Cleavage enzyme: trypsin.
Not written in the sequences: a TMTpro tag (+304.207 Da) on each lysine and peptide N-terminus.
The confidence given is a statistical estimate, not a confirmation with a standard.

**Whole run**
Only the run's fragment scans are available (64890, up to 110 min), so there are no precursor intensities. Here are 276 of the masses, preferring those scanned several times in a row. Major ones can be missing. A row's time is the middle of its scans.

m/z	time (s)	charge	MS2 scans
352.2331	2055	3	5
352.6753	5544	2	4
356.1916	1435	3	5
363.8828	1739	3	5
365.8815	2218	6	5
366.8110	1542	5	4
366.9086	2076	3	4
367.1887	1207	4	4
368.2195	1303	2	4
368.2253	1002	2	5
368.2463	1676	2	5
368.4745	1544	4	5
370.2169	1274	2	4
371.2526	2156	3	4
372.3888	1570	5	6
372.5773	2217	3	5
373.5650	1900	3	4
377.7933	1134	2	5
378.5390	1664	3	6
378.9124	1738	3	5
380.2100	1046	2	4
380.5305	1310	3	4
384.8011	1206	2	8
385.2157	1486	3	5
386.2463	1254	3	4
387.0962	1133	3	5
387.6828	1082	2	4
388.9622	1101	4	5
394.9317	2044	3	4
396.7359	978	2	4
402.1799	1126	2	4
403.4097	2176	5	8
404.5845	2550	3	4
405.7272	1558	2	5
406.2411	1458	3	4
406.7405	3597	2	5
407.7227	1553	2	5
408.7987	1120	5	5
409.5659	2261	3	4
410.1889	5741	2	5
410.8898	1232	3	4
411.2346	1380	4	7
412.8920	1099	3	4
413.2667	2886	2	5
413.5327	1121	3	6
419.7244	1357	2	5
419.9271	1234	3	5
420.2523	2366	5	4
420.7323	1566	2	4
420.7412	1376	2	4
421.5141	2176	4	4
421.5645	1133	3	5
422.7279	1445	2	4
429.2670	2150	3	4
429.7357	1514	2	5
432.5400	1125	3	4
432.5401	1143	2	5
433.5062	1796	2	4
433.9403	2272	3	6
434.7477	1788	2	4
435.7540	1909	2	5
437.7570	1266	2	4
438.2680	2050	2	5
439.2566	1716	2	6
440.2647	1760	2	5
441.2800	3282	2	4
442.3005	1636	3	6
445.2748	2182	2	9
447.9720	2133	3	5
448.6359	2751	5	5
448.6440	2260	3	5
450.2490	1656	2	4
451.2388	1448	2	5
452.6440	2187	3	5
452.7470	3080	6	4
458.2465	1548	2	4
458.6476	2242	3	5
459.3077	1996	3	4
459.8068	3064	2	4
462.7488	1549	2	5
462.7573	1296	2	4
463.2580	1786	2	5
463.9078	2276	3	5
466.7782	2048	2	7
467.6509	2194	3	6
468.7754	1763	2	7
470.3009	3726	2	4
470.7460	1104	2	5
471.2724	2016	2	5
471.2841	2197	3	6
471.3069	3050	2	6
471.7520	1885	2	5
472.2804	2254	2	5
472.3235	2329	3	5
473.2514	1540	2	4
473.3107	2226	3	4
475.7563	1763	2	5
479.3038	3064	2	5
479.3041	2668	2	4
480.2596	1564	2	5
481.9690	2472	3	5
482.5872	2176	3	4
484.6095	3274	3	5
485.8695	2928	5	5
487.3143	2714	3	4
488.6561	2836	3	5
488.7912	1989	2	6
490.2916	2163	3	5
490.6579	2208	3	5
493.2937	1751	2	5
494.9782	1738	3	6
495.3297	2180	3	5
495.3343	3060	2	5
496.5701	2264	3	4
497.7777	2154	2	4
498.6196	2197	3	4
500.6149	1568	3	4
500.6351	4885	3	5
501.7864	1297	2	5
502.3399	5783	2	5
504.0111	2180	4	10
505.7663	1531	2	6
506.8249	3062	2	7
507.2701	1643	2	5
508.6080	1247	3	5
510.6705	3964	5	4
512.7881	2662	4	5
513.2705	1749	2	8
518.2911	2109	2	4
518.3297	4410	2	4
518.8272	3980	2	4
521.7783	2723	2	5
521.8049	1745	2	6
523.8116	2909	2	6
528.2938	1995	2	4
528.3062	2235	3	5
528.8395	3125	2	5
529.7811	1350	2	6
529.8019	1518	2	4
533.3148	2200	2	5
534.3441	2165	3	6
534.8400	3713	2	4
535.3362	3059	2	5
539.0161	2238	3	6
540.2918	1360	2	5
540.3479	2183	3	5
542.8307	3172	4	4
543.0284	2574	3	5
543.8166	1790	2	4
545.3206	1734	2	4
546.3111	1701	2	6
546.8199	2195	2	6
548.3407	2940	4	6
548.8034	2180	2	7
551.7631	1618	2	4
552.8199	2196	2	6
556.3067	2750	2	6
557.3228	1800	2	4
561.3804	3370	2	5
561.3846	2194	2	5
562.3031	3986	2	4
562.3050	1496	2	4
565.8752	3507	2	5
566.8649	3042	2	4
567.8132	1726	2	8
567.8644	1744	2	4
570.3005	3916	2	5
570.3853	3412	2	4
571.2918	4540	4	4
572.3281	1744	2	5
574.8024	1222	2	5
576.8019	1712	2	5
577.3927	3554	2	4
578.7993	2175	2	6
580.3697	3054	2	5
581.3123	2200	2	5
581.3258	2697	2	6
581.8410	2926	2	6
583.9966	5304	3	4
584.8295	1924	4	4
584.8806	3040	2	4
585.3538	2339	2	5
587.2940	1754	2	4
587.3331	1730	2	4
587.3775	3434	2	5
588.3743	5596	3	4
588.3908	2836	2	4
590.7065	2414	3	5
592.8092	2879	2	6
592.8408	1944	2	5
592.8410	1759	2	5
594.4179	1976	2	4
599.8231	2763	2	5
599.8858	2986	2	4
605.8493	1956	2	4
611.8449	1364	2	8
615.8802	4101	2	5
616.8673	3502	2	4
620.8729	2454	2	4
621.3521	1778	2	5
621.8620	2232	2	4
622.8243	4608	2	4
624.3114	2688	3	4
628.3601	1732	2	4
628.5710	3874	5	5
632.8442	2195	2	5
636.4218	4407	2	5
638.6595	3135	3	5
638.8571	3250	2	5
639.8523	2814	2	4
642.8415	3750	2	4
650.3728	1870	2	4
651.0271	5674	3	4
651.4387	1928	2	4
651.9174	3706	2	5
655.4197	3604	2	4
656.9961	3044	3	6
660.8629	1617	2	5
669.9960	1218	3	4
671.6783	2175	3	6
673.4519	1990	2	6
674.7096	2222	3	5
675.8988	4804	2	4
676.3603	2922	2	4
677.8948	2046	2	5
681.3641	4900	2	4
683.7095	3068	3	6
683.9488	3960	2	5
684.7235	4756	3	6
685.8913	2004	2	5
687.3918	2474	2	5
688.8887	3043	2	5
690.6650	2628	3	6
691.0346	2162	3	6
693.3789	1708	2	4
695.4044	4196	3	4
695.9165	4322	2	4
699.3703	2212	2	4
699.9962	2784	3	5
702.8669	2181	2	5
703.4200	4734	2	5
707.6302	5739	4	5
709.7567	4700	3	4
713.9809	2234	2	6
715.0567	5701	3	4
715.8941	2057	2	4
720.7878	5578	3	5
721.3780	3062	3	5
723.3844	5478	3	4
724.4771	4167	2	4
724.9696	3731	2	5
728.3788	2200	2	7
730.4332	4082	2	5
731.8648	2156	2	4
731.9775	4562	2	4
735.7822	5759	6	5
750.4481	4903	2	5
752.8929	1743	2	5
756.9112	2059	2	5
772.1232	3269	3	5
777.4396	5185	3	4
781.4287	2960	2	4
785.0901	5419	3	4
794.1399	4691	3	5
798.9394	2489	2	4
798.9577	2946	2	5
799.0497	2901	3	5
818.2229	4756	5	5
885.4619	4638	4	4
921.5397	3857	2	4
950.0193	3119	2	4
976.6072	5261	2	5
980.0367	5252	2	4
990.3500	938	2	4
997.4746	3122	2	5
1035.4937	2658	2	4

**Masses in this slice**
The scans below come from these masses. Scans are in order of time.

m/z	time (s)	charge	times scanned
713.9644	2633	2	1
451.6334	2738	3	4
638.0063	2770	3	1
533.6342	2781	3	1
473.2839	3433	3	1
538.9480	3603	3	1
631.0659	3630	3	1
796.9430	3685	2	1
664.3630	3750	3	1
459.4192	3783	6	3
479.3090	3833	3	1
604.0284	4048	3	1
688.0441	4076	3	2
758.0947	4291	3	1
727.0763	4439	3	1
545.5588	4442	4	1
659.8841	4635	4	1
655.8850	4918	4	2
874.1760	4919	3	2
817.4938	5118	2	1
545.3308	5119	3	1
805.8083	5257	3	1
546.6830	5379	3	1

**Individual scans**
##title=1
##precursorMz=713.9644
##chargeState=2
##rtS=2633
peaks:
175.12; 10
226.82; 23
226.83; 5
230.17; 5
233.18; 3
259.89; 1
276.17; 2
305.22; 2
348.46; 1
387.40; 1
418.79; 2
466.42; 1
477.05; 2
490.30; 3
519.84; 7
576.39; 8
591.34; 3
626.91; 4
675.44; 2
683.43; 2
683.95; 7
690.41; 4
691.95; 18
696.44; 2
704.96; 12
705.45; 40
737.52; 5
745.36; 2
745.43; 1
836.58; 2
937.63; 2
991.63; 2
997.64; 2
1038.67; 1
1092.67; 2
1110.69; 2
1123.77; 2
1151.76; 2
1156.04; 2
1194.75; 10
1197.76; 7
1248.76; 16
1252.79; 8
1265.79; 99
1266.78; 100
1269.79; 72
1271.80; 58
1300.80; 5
Identified fragments: 175.12 = y1 +R | 276.17 = y2 +T | 490.30 = y4 +TL | 591.34 = y5 +T | 690.41 = y6 +V | 737.52 = b1 +K | 836.58 = b2 +V | 937.63 = b3 +T | 1038.67 = b4 +T | 519.84 = b4^2 | 1151.76 = b5 +L | 576.39 = b5^2 | 626.91 = b6^2 +T | 1123.77 = a5 | 704.96 = precursor-18^2 | 705.45 = precursor-17^2 | 305.22 = tag ion
Top candidate: KVTTLTR
Posterior probability: 99%

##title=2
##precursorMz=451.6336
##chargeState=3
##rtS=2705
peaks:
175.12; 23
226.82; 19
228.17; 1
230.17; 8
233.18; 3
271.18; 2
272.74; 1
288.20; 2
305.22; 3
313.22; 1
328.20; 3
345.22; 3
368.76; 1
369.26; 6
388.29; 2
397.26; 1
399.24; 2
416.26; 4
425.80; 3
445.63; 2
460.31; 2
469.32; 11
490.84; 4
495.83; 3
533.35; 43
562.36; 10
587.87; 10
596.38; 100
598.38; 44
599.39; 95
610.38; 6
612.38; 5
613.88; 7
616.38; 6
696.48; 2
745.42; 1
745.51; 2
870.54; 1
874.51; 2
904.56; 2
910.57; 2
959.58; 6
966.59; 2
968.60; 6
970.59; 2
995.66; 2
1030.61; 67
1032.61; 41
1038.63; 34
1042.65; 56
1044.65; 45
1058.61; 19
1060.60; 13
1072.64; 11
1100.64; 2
Identified fragments: 175.12 = y1 +R | 288.20 = y2 +I | 345.22 = y3 +G | 416.26 = y4 +A | 616.38 = y6 +IS | 369.26 = b1^2 +K | 425.80 = b2^2 +I | 469.32 = b3^2 +S | 533.35 = b5^2 +AG | 271.18 = y2-17 | 328.20 = y3-17 | 399.24 = y4-17 | 460.31 = b3-18^2 | 445.63 = precursor-18^3 | 305.22 = tag ion
Top candidate: KISAGIR
Posterior probability: 99%

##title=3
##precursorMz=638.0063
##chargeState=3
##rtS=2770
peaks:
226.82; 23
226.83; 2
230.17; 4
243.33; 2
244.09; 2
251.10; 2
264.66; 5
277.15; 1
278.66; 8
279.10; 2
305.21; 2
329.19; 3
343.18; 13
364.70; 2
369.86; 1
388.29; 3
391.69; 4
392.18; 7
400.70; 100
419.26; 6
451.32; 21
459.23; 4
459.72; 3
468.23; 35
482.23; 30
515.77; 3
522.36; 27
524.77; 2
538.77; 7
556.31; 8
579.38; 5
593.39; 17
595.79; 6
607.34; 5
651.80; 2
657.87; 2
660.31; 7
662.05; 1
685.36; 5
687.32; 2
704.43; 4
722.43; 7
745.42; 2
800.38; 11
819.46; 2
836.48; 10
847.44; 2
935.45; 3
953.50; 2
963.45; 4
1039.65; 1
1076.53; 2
Identified fragments: 451.32 = y1 +K | 522.36 = y2 +A | 593.39 = y3 +A | 722.43 = y4 +E | 836.48 = y5 +N | 419.26 = b1 +N | 556.31 = b2 +H | 278.66 = b2^2 | 685.36 = b3 +E | 343.18 = b3^2 | 800.38 = b4 +D | 400.70 = b4^2 | 963.45 = b5 +Y | 482.23 = b5^2 | 1076.53 = b6 +L | 538.77 = b6^2 | 595.79 = b7^2 +N | 660.31 = b8^2 +E | 704.43 = y4-18 | 819.46 = y5-17 | 391.69 = b4-18^2 | 392.18 = b4-17^2 | 651.80 = b8-17^2 | 687.32 = b9-17^2 | 935.45 = a5 | 244.09 = int NE | 251.10 = int DY-28 | 277.15 = int YL | 279.10 = int DY | 305.21 = tag ion
Top candidate: NHEDYLNEAAK
Posterior probability: 99%

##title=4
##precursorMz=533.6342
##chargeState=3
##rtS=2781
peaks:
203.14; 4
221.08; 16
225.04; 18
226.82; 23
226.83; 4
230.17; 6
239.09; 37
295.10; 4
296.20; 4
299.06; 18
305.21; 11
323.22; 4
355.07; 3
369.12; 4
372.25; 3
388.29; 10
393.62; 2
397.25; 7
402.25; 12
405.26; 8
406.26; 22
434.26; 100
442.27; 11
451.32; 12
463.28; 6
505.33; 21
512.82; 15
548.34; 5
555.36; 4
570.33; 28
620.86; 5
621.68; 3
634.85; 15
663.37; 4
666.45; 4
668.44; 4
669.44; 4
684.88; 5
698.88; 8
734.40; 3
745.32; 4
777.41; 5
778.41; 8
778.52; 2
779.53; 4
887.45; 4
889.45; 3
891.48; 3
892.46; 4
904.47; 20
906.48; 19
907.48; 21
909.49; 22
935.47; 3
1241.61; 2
Identified fragments: 203.14 = y2 +AL | 406.26 = b1 +T | 463.28 = b2 +G | 512.82 = b4^2 +EK | 570.33 = b5^2 +D | 634.85 = b6^2 +E | 698.88 = b7^2 +Q | 734.40 = b8^2 +A | 305.21 = tag ion
Top candidate: TGEKDEQAL
Posterior probability: 99%

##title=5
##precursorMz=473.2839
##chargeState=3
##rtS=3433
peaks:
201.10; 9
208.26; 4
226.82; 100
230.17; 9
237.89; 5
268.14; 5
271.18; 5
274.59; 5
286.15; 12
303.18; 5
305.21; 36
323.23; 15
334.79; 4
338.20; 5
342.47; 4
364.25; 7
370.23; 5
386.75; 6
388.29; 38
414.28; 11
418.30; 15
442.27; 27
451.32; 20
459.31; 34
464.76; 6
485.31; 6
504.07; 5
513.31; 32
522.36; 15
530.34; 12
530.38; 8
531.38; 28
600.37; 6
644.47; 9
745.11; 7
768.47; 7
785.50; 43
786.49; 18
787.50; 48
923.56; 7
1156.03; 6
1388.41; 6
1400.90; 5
Identified fragments: no assignments
Top candidate: none found

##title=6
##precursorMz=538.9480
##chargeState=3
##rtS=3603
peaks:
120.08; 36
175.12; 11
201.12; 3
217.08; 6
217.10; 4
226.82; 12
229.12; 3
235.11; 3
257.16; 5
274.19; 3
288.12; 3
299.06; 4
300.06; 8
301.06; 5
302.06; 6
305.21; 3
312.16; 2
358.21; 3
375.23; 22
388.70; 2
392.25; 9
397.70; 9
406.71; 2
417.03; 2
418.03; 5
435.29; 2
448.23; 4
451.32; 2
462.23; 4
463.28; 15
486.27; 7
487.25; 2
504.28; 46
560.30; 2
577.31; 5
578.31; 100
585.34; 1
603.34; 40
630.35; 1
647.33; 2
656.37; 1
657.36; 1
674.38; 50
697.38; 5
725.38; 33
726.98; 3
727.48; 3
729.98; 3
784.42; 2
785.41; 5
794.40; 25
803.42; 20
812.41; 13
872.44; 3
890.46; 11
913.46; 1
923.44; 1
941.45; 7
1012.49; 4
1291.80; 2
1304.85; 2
Identified fragments: 175.12 = y1 +R | 274.19 = y2 +V | 375.23 = y3 +T | 504.28 = y4 +Q[Deamidated] | 603.34 = y5 +V | 674.38 = y6 +A | 803.42 = y7 +E | 890.46 = y8 +S | 392.25 = b1 +S | 463.28 = b2 +A | 578.31 = b3 +D | 725.38 = b4 +F | 812.41 = b5 +S | 941.45 = b6 +E | 1012.49 = b7 +A | 257.16 = y2-17 | 358.21 = y3-17 | 486.27 = y4-18 | 487.25 = y4-17 | 585.34 = y5-18 | 656.37 = y6-18 | 657.36 = y6-17 | 785.41 = y7-18 | 872.44 = y8-18 | 560.30 = b3-18 | 794.40 = b5-18 | 923.44 = b6-18 | 435.29 = a2 | 697.38 = a4 | 784.42 = a5 | 913.46 = a6 | 201.12 = int TV | 217.08 = int SE | 217.10 = int FS-18 | 229.12 = int VQ[Deamidated] | 235.11 = int FS | 288.12 = int SEA | 120.08 = immonium F | 305.21 = tag ion
Top candidate: SADFSEAVQ[Deamidated]TVR
Posterior probability: 99%

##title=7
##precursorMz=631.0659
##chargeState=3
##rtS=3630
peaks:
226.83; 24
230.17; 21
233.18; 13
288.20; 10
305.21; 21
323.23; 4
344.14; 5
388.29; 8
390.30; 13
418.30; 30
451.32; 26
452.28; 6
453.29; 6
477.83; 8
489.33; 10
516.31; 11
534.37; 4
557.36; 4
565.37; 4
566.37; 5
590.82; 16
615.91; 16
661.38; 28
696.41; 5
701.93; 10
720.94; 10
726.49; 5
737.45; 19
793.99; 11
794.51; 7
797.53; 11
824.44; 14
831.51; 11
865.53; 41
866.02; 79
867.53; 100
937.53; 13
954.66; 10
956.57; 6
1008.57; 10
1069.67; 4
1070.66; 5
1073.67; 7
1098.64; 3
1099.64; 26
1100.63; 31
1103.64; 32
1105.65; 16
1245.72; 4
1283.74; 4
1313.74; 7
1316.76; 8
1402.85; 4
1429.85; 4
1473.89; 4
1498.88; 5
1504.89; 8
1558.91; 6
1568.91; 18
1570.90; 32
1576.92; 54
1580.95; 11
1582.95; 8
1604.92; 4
Identified fragments: 451.32 = y1 +K | 954.66 = y3 +AK | 477.83 = y3^2 | 534.37 = y4^2 +I | 615.91 = y5^2 +Y | 1402.85 = y7 +GD | 701.93 = y7^2 | 1473.89 = y8 +A | 737.45 = y8^2 | 418.30 = b1 +I | 489.33 = b2 +A | 661.38 = b4 +GD | 824.44 = b5 +Y | 937.53 = b6 +I | 1008.57 = b7 +A | 720.94 = b8^2 +K | 390.30 = a1 | 305.21 = tag ion
Top candidate: IAGDYIAKK
Posterior probability: 99%

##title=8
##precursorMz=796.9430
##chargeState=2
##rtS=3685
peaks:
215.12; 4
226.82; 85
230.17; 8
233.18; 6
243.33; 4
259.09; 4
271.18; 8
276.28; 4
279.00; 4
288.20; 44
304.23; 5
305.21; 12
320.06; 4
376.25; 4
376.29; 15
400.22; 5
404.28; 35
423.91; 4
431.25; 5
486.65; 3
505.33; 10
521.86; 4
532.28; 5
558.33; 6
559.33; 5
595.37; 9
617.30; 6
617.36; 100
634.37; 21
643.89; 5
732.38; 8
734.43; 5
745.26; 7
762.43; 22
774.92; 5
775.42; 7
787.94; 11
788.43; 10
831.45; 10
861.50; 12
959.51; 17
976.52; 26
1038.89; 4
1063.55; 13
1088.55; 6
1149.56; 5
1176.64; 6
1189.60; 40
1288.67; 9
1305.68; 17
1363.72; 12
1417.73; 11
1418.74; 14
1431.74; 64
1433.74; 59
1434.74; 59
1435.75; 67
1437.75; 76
Identified fragments: 288.20 = y2 +IR | 617.36 = y5 +SIE | 732.38 = y6 +D | 831.45 = y7 +V | 959.51 = y8 +Q | 1088.55 = y9 +E | 1189.60 = y10 +T | 404.28 = b1 +V | 505.33 = b2 +T | 634.37 = b3 +E | 762.43 = b4 +Q | 861.50 = b5 +V | 976.52 = b6 +D | 1063.55 = b7 +S | 1176.64 = b8 +I | 1305.68 = b9 +E | 271.18 = y2-17 | 400.22 = y3-17 | 376.29 = a1 | 734.43 = a4 | 787.94 = precursor-18^2 | 788.43 = precursor-17^2 | 305.21 = tag ion
Top candidate: VTEQVDSIEIR
Posterior probability: 99%

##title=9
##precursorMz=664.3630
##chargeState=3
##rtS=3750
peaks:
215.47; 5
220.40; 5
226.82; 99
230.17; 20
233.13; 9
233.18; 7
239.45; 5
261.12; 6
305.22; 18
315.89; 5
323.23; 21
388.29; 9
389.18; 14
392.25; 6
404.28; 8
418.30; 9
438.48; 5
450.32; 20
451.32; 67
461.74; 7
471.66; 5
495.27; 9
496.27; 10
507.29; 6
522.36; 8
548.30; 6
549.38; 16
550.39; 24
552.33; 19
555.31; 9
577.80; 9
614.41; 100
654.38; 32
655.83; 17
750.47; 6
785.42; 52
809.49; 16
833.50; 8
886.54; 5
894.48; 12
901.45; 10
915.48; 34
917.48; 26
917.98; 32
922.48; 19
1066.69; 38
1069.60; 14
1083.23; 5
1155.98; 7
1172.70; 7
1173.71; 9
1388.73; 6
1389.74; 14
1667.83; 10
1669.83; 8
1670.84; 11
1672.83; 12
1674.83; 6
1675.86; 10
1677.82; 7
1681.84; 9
Identified fragments: 451.32 = y1 +K | 550.39 = y2 +V | 809.49 = y4 +QM | 1069.60 = y6 +PY | 392.25 = b1 +S | 555.31 = b2 +Y | 654.38 = b3 +V | 785.42 = b4 +M | 922.48 = b5 +H | 461.74 = b5^2 | 655.83 = b8^2 +PYQ | 894.48 = a5 | 389.18 = int PYQ | 305.22 = tag ion
Top candidate: SYVMHPYQMVK
Posterior probability: 99%

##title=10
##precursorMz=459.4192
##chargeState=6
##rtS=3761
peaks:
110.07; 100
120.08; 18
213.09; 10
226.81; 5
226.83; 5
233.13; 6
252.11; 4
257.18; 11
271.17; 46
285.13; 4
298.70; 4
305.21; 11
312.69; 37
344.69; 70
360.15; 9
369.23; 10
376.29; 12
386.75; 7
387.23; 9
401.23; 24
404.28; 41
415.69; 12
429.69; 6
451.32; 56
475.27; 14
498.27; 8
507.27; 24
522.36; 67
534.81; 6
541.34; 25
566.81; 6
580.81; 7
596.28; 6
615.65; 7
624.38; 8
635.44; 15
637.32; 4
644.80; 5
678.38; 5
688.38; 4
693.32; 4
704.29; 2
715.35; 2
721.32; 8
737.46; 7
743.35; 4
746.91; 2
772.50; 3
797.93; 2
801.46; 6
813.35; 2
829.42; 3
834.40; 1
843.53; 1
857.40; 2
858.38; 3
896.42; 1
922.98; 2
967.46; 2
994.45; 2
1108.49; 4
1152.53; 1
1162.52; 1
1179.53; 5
Identified fragments: 451.32 = y1 +K | 522.36 = y2 +A | 635.44 = y3 +I | 772.50 = y4 +H | 386.75 = y4^2 | 843.53 = y5 +A | 678.38 = y9^2 | 746.91 = y10^2 +H | 498.27 = y10^3 | 404.28 = b1 +V | 541.34 = b2 +H | 271.17 = b2^2 | 688.38 = b3 +M[Oxidation] | 344.69 = b3^2 | 801.46 = b4 +L | 401.23 = b4^2 | 507.27 = b6^2 +PD | 580.81 = b7^2 +F | 829.42 = b11^2 | 624.38 = b3-64 | 737.46 = b4-64 | 376.29 = a1 | 213.09 = int PD | 252.11 = int NH | 285.13 = int HF | 360.15 = int PDF | 596.28 = int PDFVH | 743.35 = int PDFVHF | 110.07 = immonium H | 120.08 = immonium F | 305.21 = tag ion
Top candidate: VHM[Oxidation]LPDFVHFNHNAHIAK
Posterior probability: 99%

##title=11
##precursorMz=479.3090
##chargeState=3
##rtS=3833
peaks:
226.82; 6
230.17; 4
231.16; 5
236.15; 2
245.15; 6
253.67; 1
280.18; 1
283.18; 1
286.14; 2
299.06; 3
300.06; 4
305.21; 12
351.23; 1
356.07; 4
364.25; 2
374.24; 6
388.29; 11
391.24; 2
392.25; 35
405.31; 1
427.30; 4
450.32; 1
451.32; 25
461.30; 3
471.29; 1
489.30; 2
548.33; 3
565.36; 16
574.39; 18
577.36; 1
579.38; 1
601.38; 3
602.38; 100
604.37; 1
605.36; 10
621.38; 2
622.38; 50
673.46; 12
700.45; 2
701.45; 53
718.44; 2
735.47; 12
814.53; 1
Identified fragments: 451.32 = y1 +K | 565.36 = y2 +N | 283.18 = y2^2 | 622.38 = y3 +G | 735.47 = y4 +L | 392.25 = b1 +S | 489.30 = b2 +P | 602.38 = b3 +L | 701.45 = b4 +V | 814.53 = b5 +L | 548.33 = y2-17 | 604.37 = y3-18 | 605.36 = y3-17 | 718.44 = y4-17 | 471.29 = b2-18 | 364.25 = a1 | 461.30 = a2 | 574.39 = a3 | 673.46 = a4 | 305.21 = tag ion
Top candidate: SPLVLGNK
Posterior probability: 99%

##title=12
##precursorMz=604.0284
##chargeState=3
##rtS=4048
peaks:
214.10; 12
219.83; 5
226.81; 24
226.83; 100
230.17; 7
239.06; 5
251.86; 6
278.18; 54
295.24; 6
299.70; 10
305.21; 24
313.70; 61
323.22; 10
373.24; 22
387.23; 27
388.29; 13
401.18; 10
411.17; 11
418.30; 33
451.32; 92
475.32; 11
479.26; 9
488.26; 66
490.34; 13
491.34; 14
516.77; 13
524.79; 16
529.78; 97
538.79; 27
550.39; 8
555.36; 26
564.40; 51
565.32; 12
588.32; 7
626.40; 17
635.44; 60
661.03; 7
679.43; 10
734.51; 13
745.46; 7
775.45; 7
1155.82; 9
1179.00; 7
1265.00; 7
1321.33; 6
Identified fragments: 451.32 = y1 +K | 564.40 = y2 +L | 635.44 = y3 +A | 734.51 = y4 +V | 418.30 = b1 +I | 555.36 = b2 +H | 278.18 = b2^2 | 626.40 = b3 +A | 313.70 = b3^2 | 387.23 = b4^2 +F | 488.26 = b6^2 +SD | 538.79 = b7^2 +T | 588.32 = b8^2 +V | 479.26 = b6-18^2 | 529.78 = b7-18^2 | 305.21 = tag ion
Top candidate: IHAFSDTVALK
Posterior probability: 99%

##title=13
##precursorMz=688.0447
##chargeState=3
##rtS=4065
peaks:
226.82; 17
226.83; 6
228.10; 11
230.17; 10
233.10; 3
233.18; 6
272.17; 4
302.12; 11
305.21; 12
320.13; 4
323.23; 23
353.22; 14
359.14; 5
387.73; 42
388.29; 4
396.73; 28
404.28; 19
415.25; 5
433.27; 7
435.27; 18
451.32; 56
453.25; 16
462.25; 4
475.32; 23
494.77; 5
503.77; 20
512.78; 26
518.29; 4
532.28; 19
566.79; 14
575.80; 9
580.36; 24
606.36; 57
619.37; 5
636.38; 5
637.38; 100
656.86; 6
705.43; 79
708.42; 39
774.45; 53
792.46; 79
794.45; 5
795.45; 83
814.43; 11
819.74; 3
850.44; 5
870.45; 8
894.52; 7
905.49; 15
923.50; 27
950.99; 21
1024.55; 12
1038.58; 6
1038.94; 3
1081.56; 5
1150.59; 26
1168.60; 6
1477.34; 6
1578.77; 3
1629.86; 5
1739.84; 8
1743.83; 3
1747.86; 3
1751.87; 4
Identified fragments: 451.32 = y1 +K | 580.36 = y2 +E | 637.38 = y3 +G | 708.42 = y4 +A | 795.45 = y5 +S | 894.52 = y6 +V | 1038.58 = y8 +GS | 404.28 = b1 +V | 475.32 = b2 +A | 606.36 = b3 +M | 705.43 = b4 +V | 792.46 = b5 +S | 923.50 = b6 +M | 1024.55 = b7 +T | 1081.56 = b8 +G | 1168.60 = b9 +S | 619.37 = y3-18 | 774.45 = b5-18 | 905.49 = b6-18 | 1150.59 = b9-18 | 233.10 = int MT | 302.12 = int SMT-18 | 320.13 = int SMT | 305.21 = tag ion
Top candidate: VAMVSMTGSVSAGEK
Posterior probability: 99%

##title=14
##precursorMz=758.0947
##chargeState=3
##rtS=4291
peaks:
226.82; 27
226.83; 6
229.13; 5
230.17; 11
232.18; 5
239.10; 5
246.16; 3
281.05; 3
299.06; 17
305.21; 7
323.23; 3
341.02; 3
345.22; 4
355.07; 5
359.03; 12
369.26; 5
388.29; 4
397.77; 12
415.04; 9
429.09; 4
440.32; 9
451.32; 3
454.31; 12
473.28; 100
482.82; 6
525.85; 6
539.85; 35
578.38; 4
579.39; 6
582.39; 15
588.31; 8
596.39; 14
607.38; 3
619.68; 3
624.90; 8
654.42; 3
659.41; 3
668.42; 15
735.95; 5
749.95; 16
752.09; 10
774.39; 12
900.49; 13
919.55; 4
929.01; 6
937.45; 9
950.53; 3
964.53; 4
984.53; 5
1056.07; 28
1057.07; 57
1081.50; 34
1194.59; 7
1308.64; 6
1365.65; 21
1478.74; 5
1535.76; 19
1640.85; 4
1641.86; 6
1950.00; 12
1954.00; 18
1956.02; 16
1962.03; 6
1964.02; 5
Identified fragments: 246.16 = y2 +AR | 345.22 = y3 +V | 473.28 = y5 +GA | 588.31 = y6 +D | 774.39 = y7 +W | 937.45 = y8 +Y | 1081.50 = y10 +GS | 1194.59 = y11 +I | 1308.64 = y12 +N | 1365.65 = y13 +G | 1478.74 = y14 +I | 1535.76 = y15 +G | 369.26 = b1^2 +K | 397.77 = b2^2 +G | 454.31 = b3^2 +I | 482.82 = b4^2 +G | 539.85 = b5^2 +N | 596.39 = b6^2 +I | 624.90 = b7^2 +G | 668.42 = b8^2 +S | 749.95 = b9^2 +Y | 900.49 = b11^2 +WD | 929.01 = b12^2 +G | 964.53 = b13^2 +A | 229.13 = y2-17 | 659.41 = b8-18^2 | 752.09 = precursor-18^3 | 305.21 = tag ion
Top candidate: KGIGNIGSYWDGAVAR
Posterior probability: 99%

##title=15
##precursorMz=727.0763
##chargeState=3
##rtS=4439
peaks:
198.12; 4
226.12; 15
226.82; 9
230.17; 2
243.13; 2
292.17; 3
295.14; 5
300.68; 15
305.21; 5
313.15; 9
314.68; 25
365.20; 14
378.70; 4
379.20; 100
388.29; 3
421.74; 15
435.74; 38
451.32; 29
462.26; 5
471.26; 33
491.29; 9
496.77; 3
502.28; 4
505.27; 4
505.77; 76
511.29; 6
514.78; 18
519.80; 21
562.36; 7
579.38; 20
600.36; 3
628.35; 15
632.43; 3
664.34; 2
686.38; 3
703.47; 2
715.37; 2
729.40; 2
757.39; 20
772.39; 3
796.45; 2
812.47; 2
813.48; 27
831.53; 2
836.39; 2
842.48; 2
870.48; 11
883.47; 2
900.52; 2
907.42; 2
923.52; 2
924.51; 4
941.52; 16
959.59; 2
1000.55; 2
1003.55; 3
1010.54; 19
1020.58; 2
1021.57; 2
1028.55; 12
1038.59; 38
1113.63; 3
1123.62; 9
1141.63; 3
Identified fragments: 451.32 = y1 +K | 579.38 = y2 +Q | 813.48 = y4 +SF | 1038.59 = y6 +PQ | 519.80 = y6^2 | 491.29 = b1 +W | 628.35 = b2 +H | 314.68 = b2^2 | 757.39 = b3 +E | 379.20 = b3^2 | 870.48 = b4 +I | 435.74 = b4^2 | 941.52 = b5 +A | 471.26 = b5^2 | 1028.55 = b6 +S | 514.78 = b6^2 | 1141.63 = b7 +I | 796.45 = y4-17 | 924.51 = y5-17 | 1020.58 = y6-18 | 1021.57 = y6-17 | 511.29 = y6-17^2 | 1010.54 = b6-18 | 505.77 = b6-18^2 | 1123.62 = b7-18 | 600.36 = a2 | 729.40 = a3 | 842.48 = a4 | 1000.55 = a6 | 1113.63 = a7 | 198.12 = int PQ-28 | 226.12 = int PQ | 243.13 = int EI | 295.14 = int PQS-18 | 313.15 = int PQS | 305.21 = tag ion
Top candidate: WHEIASIPQSFQK
Posterior probability: 99%

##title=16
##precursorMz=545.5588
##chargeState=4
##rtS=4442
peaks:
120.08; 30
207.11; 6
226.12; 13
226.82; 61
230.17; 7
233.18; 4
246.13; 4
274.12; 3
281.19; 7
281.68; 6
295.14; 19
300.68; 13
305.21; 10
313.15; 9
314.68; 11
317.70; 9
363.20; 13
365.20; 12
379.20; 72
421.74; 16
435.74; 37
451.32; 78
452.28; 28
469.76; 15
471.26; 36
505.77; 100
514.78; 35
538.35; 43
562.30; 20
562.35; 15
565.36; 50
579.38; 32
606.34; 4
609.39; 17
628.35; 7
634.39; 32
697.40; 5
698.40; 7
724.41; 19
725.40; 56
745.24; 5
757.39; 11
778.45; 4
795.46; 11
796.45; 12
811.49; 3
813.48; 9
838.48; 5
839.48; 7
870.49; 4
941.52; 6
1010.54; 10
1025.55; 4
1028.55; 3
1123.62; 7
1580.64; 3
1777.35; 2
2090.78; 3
Same neutral mass as scan 15, at another charge and at about the same time. Recurring here: scan 15's b4^2, b5, b5^2, b6, b6^2, y1, y2 and y4.
Identified fragments: 451.32 = y1 +K | 579.38 = y2 +Q | 813.48 = y4 +SF | 628.35 = b2 +WH | 314.68 = b2^2 | 757.39 = b3 +E | 379.20 = b3^2 | 435.74 = b4^2 +I | 941.52 = b5 +A | 471.26 = b5^2 | 1028.55 = b6 +S | 514.78 = b6^2 | 562.35 = y2-17 | 281.68 = y2-17^2 | 796.45 = y4-17 | 1010.54 = b6-18 | 505.77 = b6-18^2 | 1123.62 = b7-18 | 226.12 = int PQ | 295.14 = int PQS-18 | 313.15 = int PQS | 120.08 = immonium F | 305.21 = tag ion
Top candidate: WHEIASIPQSFQK
Posterior probability: 99%

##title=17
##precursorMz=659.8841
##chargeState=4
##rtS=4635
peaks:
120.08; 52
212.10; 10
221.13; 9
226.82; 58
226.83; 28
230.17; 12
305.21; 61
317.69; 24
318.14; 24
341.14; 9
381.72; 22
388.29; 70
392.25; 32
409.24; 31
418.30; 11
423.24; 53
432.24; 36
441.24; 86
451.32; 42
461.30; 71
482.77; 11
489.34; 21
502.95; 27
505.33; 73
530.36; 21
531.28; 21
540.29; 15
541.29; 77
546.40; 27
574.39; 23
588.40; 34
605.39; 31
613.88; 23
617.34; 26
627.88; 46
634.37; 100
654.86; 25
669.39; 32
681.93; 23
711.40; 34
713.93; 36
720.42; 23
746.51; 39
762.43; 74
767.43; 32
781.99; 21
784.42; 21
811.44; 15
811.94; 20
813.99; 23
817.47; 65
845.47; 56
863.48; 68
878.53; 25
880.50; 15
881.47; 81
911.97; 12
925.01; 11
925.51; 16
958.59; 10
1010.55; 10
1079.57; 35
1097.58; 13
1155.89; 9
Identified fragments: 451.32 = y1 +K | 669.39 = y3 +AM[Oxidation] | 784.42 = y4 +N[Deamidated] | 881.47 = y5 +P | 441.24 = y5^2 | 713.93 = y7^2 +IK | 813.99 = y9^2 +SI | 711.40 = y13^3 | 392.25 = b1 +S | 505.33 = b2 +I | 634.37 = b3 +E | 762.43 = b4 +Q | 863.48 = b5 +T | 1010.55 = b6 +F | 1097.58 = b7 +S | 878.53 = b10^2 +IIK | 605.39 = y3-64 | 720.42 = y4-64 | 817.47 = y5-64 | 409.24 = y5-64^2 | 681.93 = y7-64^2 | 781.99 = y9-64^2 | 845.47 = b5-18 | 1079.57 = b7-18 | 530.36 = int KP | 546.40 = int IK | 746.51 = int SIIK | 120.08 = immonium F | 305.21 = tag ion
Top candidate: SIEQTFSIIKPN[Deamidated]AM[Oxidation]K
Posterior probability: 99%

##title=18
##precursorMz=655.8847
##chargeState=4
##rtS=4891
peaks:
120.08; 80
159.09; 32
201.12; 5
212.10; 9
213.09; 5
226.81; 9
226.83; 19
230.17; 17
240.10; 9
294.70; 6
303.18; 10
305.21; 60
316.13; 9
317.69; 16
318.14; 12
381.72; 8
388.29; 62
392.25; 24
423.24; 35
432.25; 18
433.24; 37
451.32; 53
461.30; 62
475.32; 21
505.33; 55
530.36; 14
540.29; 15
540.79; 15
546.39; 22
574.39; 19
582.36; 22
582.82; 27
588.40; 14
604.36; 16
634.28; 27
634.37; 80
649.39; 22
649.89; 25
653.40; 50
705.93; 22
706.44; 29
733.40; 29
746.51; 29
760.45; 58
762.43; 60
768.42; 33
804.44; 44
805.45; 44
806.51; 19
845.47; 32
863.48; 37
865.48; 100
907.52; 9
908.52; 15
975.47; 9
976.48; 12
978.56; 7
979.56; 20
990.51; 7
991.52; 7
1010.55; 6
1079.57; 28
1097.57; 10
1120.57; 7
Against scan 17, the neutral mass is about 16.00 Da lighter. Shared peaks include that scan's b1, b2, b3, b4, b5, b6, b7 and y1. Moved by the same mass, divided by the ion's charge: that scan's y3 to 653.40, y4 to 768.42, y5 to 865.48, y5^2 to 433.24, y7^2 to 705.93.
Identified fragments: 451.32 = y1 +K | 582.36 = y2 +M | 653.40 = y3 +A | 768.42 = y4 +N[Deamidated] | 865.48 = y5 +P | 433.24 = y5^2 | 649.39 = y6^2 +K | 705.93 = y7^2 +I | 392.25 = b1 +S | 505.33 = b2 +I | 634.37 = b3 +E | 762.43 = b4 +Q | 863.48 = b5 +T | 1010.55 = b6 +F | 1097.57 = b7 +S | 845.47 = b5-18 | 1079.57 = b7-18 | 201.12 = int SI | 213.09 = int PN[Deamidated] | 530.36 = int KP | 546.39 = int IK | 746.51 = int SIIK | 120.08 = immonium F | 305.21 = tag ion | 649.89 = y6^2 M+1 | 706.44 = y7^2 M+1
Top candidate: SIEQTFSIIKPN[Deamidated]AMK
Posterior probability: 99%

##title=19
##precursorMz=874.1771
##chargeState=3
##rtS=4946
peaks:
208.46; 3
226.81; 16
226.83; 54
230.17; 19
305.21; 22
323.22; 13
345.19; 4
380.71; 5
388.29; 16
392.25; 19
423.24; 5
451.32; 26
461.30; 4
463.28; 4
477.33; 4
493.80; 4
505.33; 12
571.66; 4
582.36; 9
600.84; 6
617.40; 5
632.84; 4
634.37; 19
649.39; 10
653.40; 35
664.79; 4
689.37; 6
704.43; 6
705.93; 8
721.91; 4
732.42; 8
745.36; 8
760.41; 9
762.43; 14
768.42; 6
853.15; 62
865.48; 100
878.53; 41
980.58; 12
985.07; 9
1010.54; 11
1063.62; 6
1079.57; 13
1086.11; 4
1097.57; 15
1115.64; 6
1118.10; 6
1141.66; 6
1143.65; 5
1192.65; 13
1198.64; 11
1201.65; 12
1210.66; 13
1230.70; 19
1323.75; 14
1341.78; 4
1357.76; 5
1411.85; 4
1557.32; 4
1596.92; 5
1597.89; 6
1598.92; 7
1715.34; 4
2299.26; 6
The same neutral mass as scan 18, in a different charge state. Recurring here: that scan's b7, y1, y2, y3, y4, y5, y6^2 and y7^2.
Identified fragments: 451.32 = y1 +K | 582.36 = y2 +M | 653.40 = y3 +A | 768.42 = y4 +N[Deamidated] | 865.48 = y5 +P | 649.39 = y6^2 +K | 705.93 = y7^2 +I | 392.25 = b1 +S | 505.33 = b2 +I | 634.37 = b3 +E | 762.43 = b4 +Q | 1010.54 = b6 +TF | 1097.57 = b7 +S | 1210.66 = b8 +I | 1323.75 = b9 +I | 878.53 = b10^2 +K | 985.07 = y12-18^2 | 1079.57 = b7-18 | 1192.65 = b8-18 | 477.33 = a2 | 305.21 = tag ion
Top candidate: SIEQTFSIIKPN[Deamidated]AMK
Posterior probability: 99%

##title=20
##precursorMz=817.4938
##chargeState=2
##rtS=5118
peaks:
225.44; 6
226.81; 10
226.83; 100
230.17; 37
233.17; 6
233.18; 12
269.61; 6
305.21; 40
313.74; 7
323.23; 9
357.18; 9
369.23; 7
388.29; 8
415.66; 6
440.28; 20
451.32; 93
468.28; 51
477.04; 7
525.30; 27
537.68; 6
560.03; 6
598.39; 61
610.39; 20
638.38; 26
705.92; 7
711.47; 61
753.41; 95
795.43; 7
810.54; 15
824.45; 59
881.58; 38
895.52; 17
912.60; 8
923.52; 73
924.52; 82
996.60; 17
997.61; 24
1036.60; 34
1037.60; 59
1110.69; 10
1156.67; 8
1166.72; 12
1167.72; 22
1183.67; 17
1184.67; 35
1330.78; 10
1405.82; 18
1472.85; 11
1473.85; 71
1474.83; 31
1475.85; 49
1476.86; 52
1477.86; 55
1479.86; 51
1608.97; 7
Identified fragments: 451.32 = y1 +K | 598.39 = y2 +F | 711.47 = y3 +L | 810.54 = y4 +V | 881.58 = y5 +A | 996.60 = y6 +D | 1166.72 = y8 +GI | 468.28 = b1 +Y | 525.30 = b2 +G | 638.38 = b3 +I | 753.41 = b4 +D | 824.45 = b5 +A | 923.52 = b6 +V | 1036.60 = b7 +L | 1183.67 = b8 +F | 440.28 = a1 | 610.39 = a3 | 895.52 = a6 | 357.18 = int GIDA | 305.21 = tag ion | 924.52 = b6 M+1
Top candidate: YGIDAVLFK
Posterior probability: 99%

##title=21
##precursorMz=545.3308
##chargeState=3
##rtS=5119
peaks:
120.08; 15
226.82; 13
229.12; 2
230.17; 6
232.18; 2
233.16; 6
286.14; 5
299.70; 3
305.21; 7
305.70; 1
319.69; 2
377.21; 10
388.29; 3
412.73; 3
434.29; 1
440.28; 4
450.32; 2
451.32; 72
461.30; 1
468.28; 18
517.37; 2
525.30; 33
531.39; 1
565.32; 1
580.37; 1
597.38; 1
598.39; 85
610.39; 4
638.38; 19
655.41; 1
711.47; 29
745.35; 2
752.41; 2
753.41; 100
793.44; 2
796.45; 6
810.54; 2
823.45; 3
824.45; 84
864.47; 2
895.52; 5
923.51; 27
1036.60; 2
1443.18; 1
Same neutral mass as scan 20, in a different charge state and at about the same time. Shared peaks include that scan's b4, b5, b6, b7, y1, y2, y3 and y4.
Identified fragments: 451.32 = y1 +K | 598.39 = y2 +F | 299.70 = y2^2 | 711.47 = y3 +L | 810.54 = y4 +V | 468.28 = b1 +Y | 525.30 = b2 +G | 638.38 = b3 +I | 753.41 = b4 +D | 824.45 = b5 +A | 923.51 = b6 +V | 1036.60 = b7 +L | 434.29 = y1-17 | 580.37 = y2-18 | 440.28 = a1 | 610.39 = a3 | 796.45 = a5 | 895.52 = a6 | 229.12 = int ID | 286.14 = int GID | 120.08 = immonium F | 305.21 = tag ion
Top candidate: YGIDAVLFK
Posterior probability: 99%

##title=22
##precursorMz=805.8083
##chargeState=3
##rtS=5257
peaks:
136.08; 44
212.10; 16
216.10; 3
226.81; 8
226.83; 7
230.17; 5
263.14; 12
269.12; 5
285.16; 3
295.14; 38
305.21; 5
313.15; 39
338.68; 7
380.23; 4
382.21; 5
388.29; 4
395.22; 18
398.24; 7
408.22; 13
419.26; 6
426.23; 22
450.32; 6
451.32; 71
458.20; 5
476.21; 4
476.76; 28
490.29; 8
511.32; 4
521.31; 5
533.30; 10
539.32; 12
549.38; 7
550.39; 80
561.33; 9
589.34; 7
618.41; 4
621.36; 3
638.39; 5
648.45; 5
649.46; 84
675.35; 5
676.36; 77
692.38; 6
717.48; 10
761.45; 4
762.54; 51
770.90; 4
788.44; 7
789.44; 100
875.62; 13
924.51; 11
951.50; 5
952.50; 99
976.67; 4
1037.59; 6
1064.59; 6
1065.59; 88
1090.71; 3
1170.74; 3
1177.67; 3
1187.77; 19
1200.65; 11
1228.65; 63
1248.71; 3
Identified fragments: 451.32 = y1 +K | 550.39 = y2 +V | 649.46 = y3 +V | 762.54 = y4 +I | 875.62 = y5 +L | 976.67 = y6 +T | 1090.71 = y7 +N | 1187.77 = y8 +P | 419.26 = b1 +N | 490.29 = b2 +A | 561.33 = b3 +A | 676.36 = b4 +D | 789.44 = b5 +L | 952.50 = b6 +Y | 1065.59 = b7 +L | 1228.65 = b8 +Y | 1170.74 = y8-17 | 761.45 = a5 | 924.51 = a6 | 1037.59 = a7 | 1200.65 = a8 | 212.10 = int PN | 216.10 = int NT | 295.14 = int PNT-18 | 313.15 = int PNT | 426.23 = int PNTL | 476.21 = int YPNT | 539.32 = int PNTLI | 638.39 = int PNTLIV | 136.08 = immonium Y | 305.21 = tag ion
Top candidate: NAADLYLYPNTLIVVK
Posterior probability: 99%

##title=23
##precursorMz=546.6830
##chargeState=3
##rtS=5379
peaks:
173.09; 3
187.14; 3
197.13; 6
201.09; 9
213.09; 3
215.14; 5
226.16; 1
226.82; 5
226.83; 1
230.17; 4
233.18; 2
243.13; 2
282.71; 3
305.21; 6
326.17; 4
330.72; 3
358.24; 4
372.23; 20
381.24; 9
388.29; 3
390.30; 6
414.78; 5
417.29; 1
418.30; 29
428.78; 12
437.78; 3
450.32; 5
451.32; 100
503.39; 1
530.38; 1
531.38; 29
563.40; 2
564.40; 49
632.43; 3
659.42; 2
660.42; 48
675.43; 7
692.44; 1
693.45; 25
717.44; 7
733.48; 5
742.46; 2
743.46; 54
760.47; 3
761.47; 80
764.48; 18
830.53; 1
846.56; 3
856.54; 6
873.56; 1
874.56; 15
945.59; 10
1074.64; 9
Identified fragments: 451.32 = y1 +K | 226.16 = y1^2 | 564.40 = y2 +I | 282.71 = y2^2 | 693.45 = y3 +E | 764.48 = y4 +A | 418.30 = b1 +I | 531.38 = b2 +L | 660.42 = b3 +E | 761.47 = b4 +T | 874.56 = b5 +L | 945.59 = b6 +A | 1074.64 = b7 +E | 675.43 = y3-18 | 743.46 = b4-18 | 856.54 = b5-18 | 390.30 = a1 | 503.39 = a2 | 632.43 = a3 | 733.48 = a4 | 846.56 = a5 | 173.09 = int AE-28 | 187.14 = int TL-28 | 197.13 = int TL-18 | 201.09 = int AE | 215.14 = int TL | 243.13 = int LE | 305.21 = tag ion
Top candidate: ILETLAEIK
Posterior probability: 99%

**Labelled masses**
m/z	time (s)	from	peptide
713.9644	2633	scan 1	KVTTLTR
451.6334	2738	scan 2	KISAGIR
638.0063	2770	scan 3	NHEDYLNEAAK
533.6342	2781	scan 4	TGEKDEQAL
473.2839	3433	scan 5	unknown
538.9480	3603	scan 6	SADFSEAVQ[Deamidated]TVR
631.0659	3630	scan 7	IAGDYIAKK
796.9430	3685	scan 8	VTEQVDSIEIR
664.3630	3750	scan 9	SYVMHPYQMVK
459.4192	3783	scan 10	VHM[Oxidation]LPDFVHFNHNAHIAK
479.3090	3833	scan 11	SPLVLGNK
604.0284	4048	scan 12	IHAFSDTVALK
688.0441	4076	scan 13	VAMVSMTGSVSAGEK
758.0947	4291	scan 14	KGIGNIGSYWDGAVAR
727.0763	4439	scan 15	WHEIASIPQSFQK
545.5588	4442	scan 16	WHEIASIPQSFQK
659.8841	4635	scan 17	SIEQTFSIIKPN[Deamidated]AM[Oxidation]K
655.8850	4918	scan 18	SIEQTFSIIKPN[Deamidated]AMK
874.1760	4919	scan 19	SIEQTFSIIKPN[Deamidated]AMK
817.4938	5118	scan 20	YGIDAVLFK
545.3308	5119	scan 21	YGIDAVLFK
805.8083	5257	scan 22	NAADLYLYPNTLIVVK
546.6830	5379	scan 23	ILETLAEIK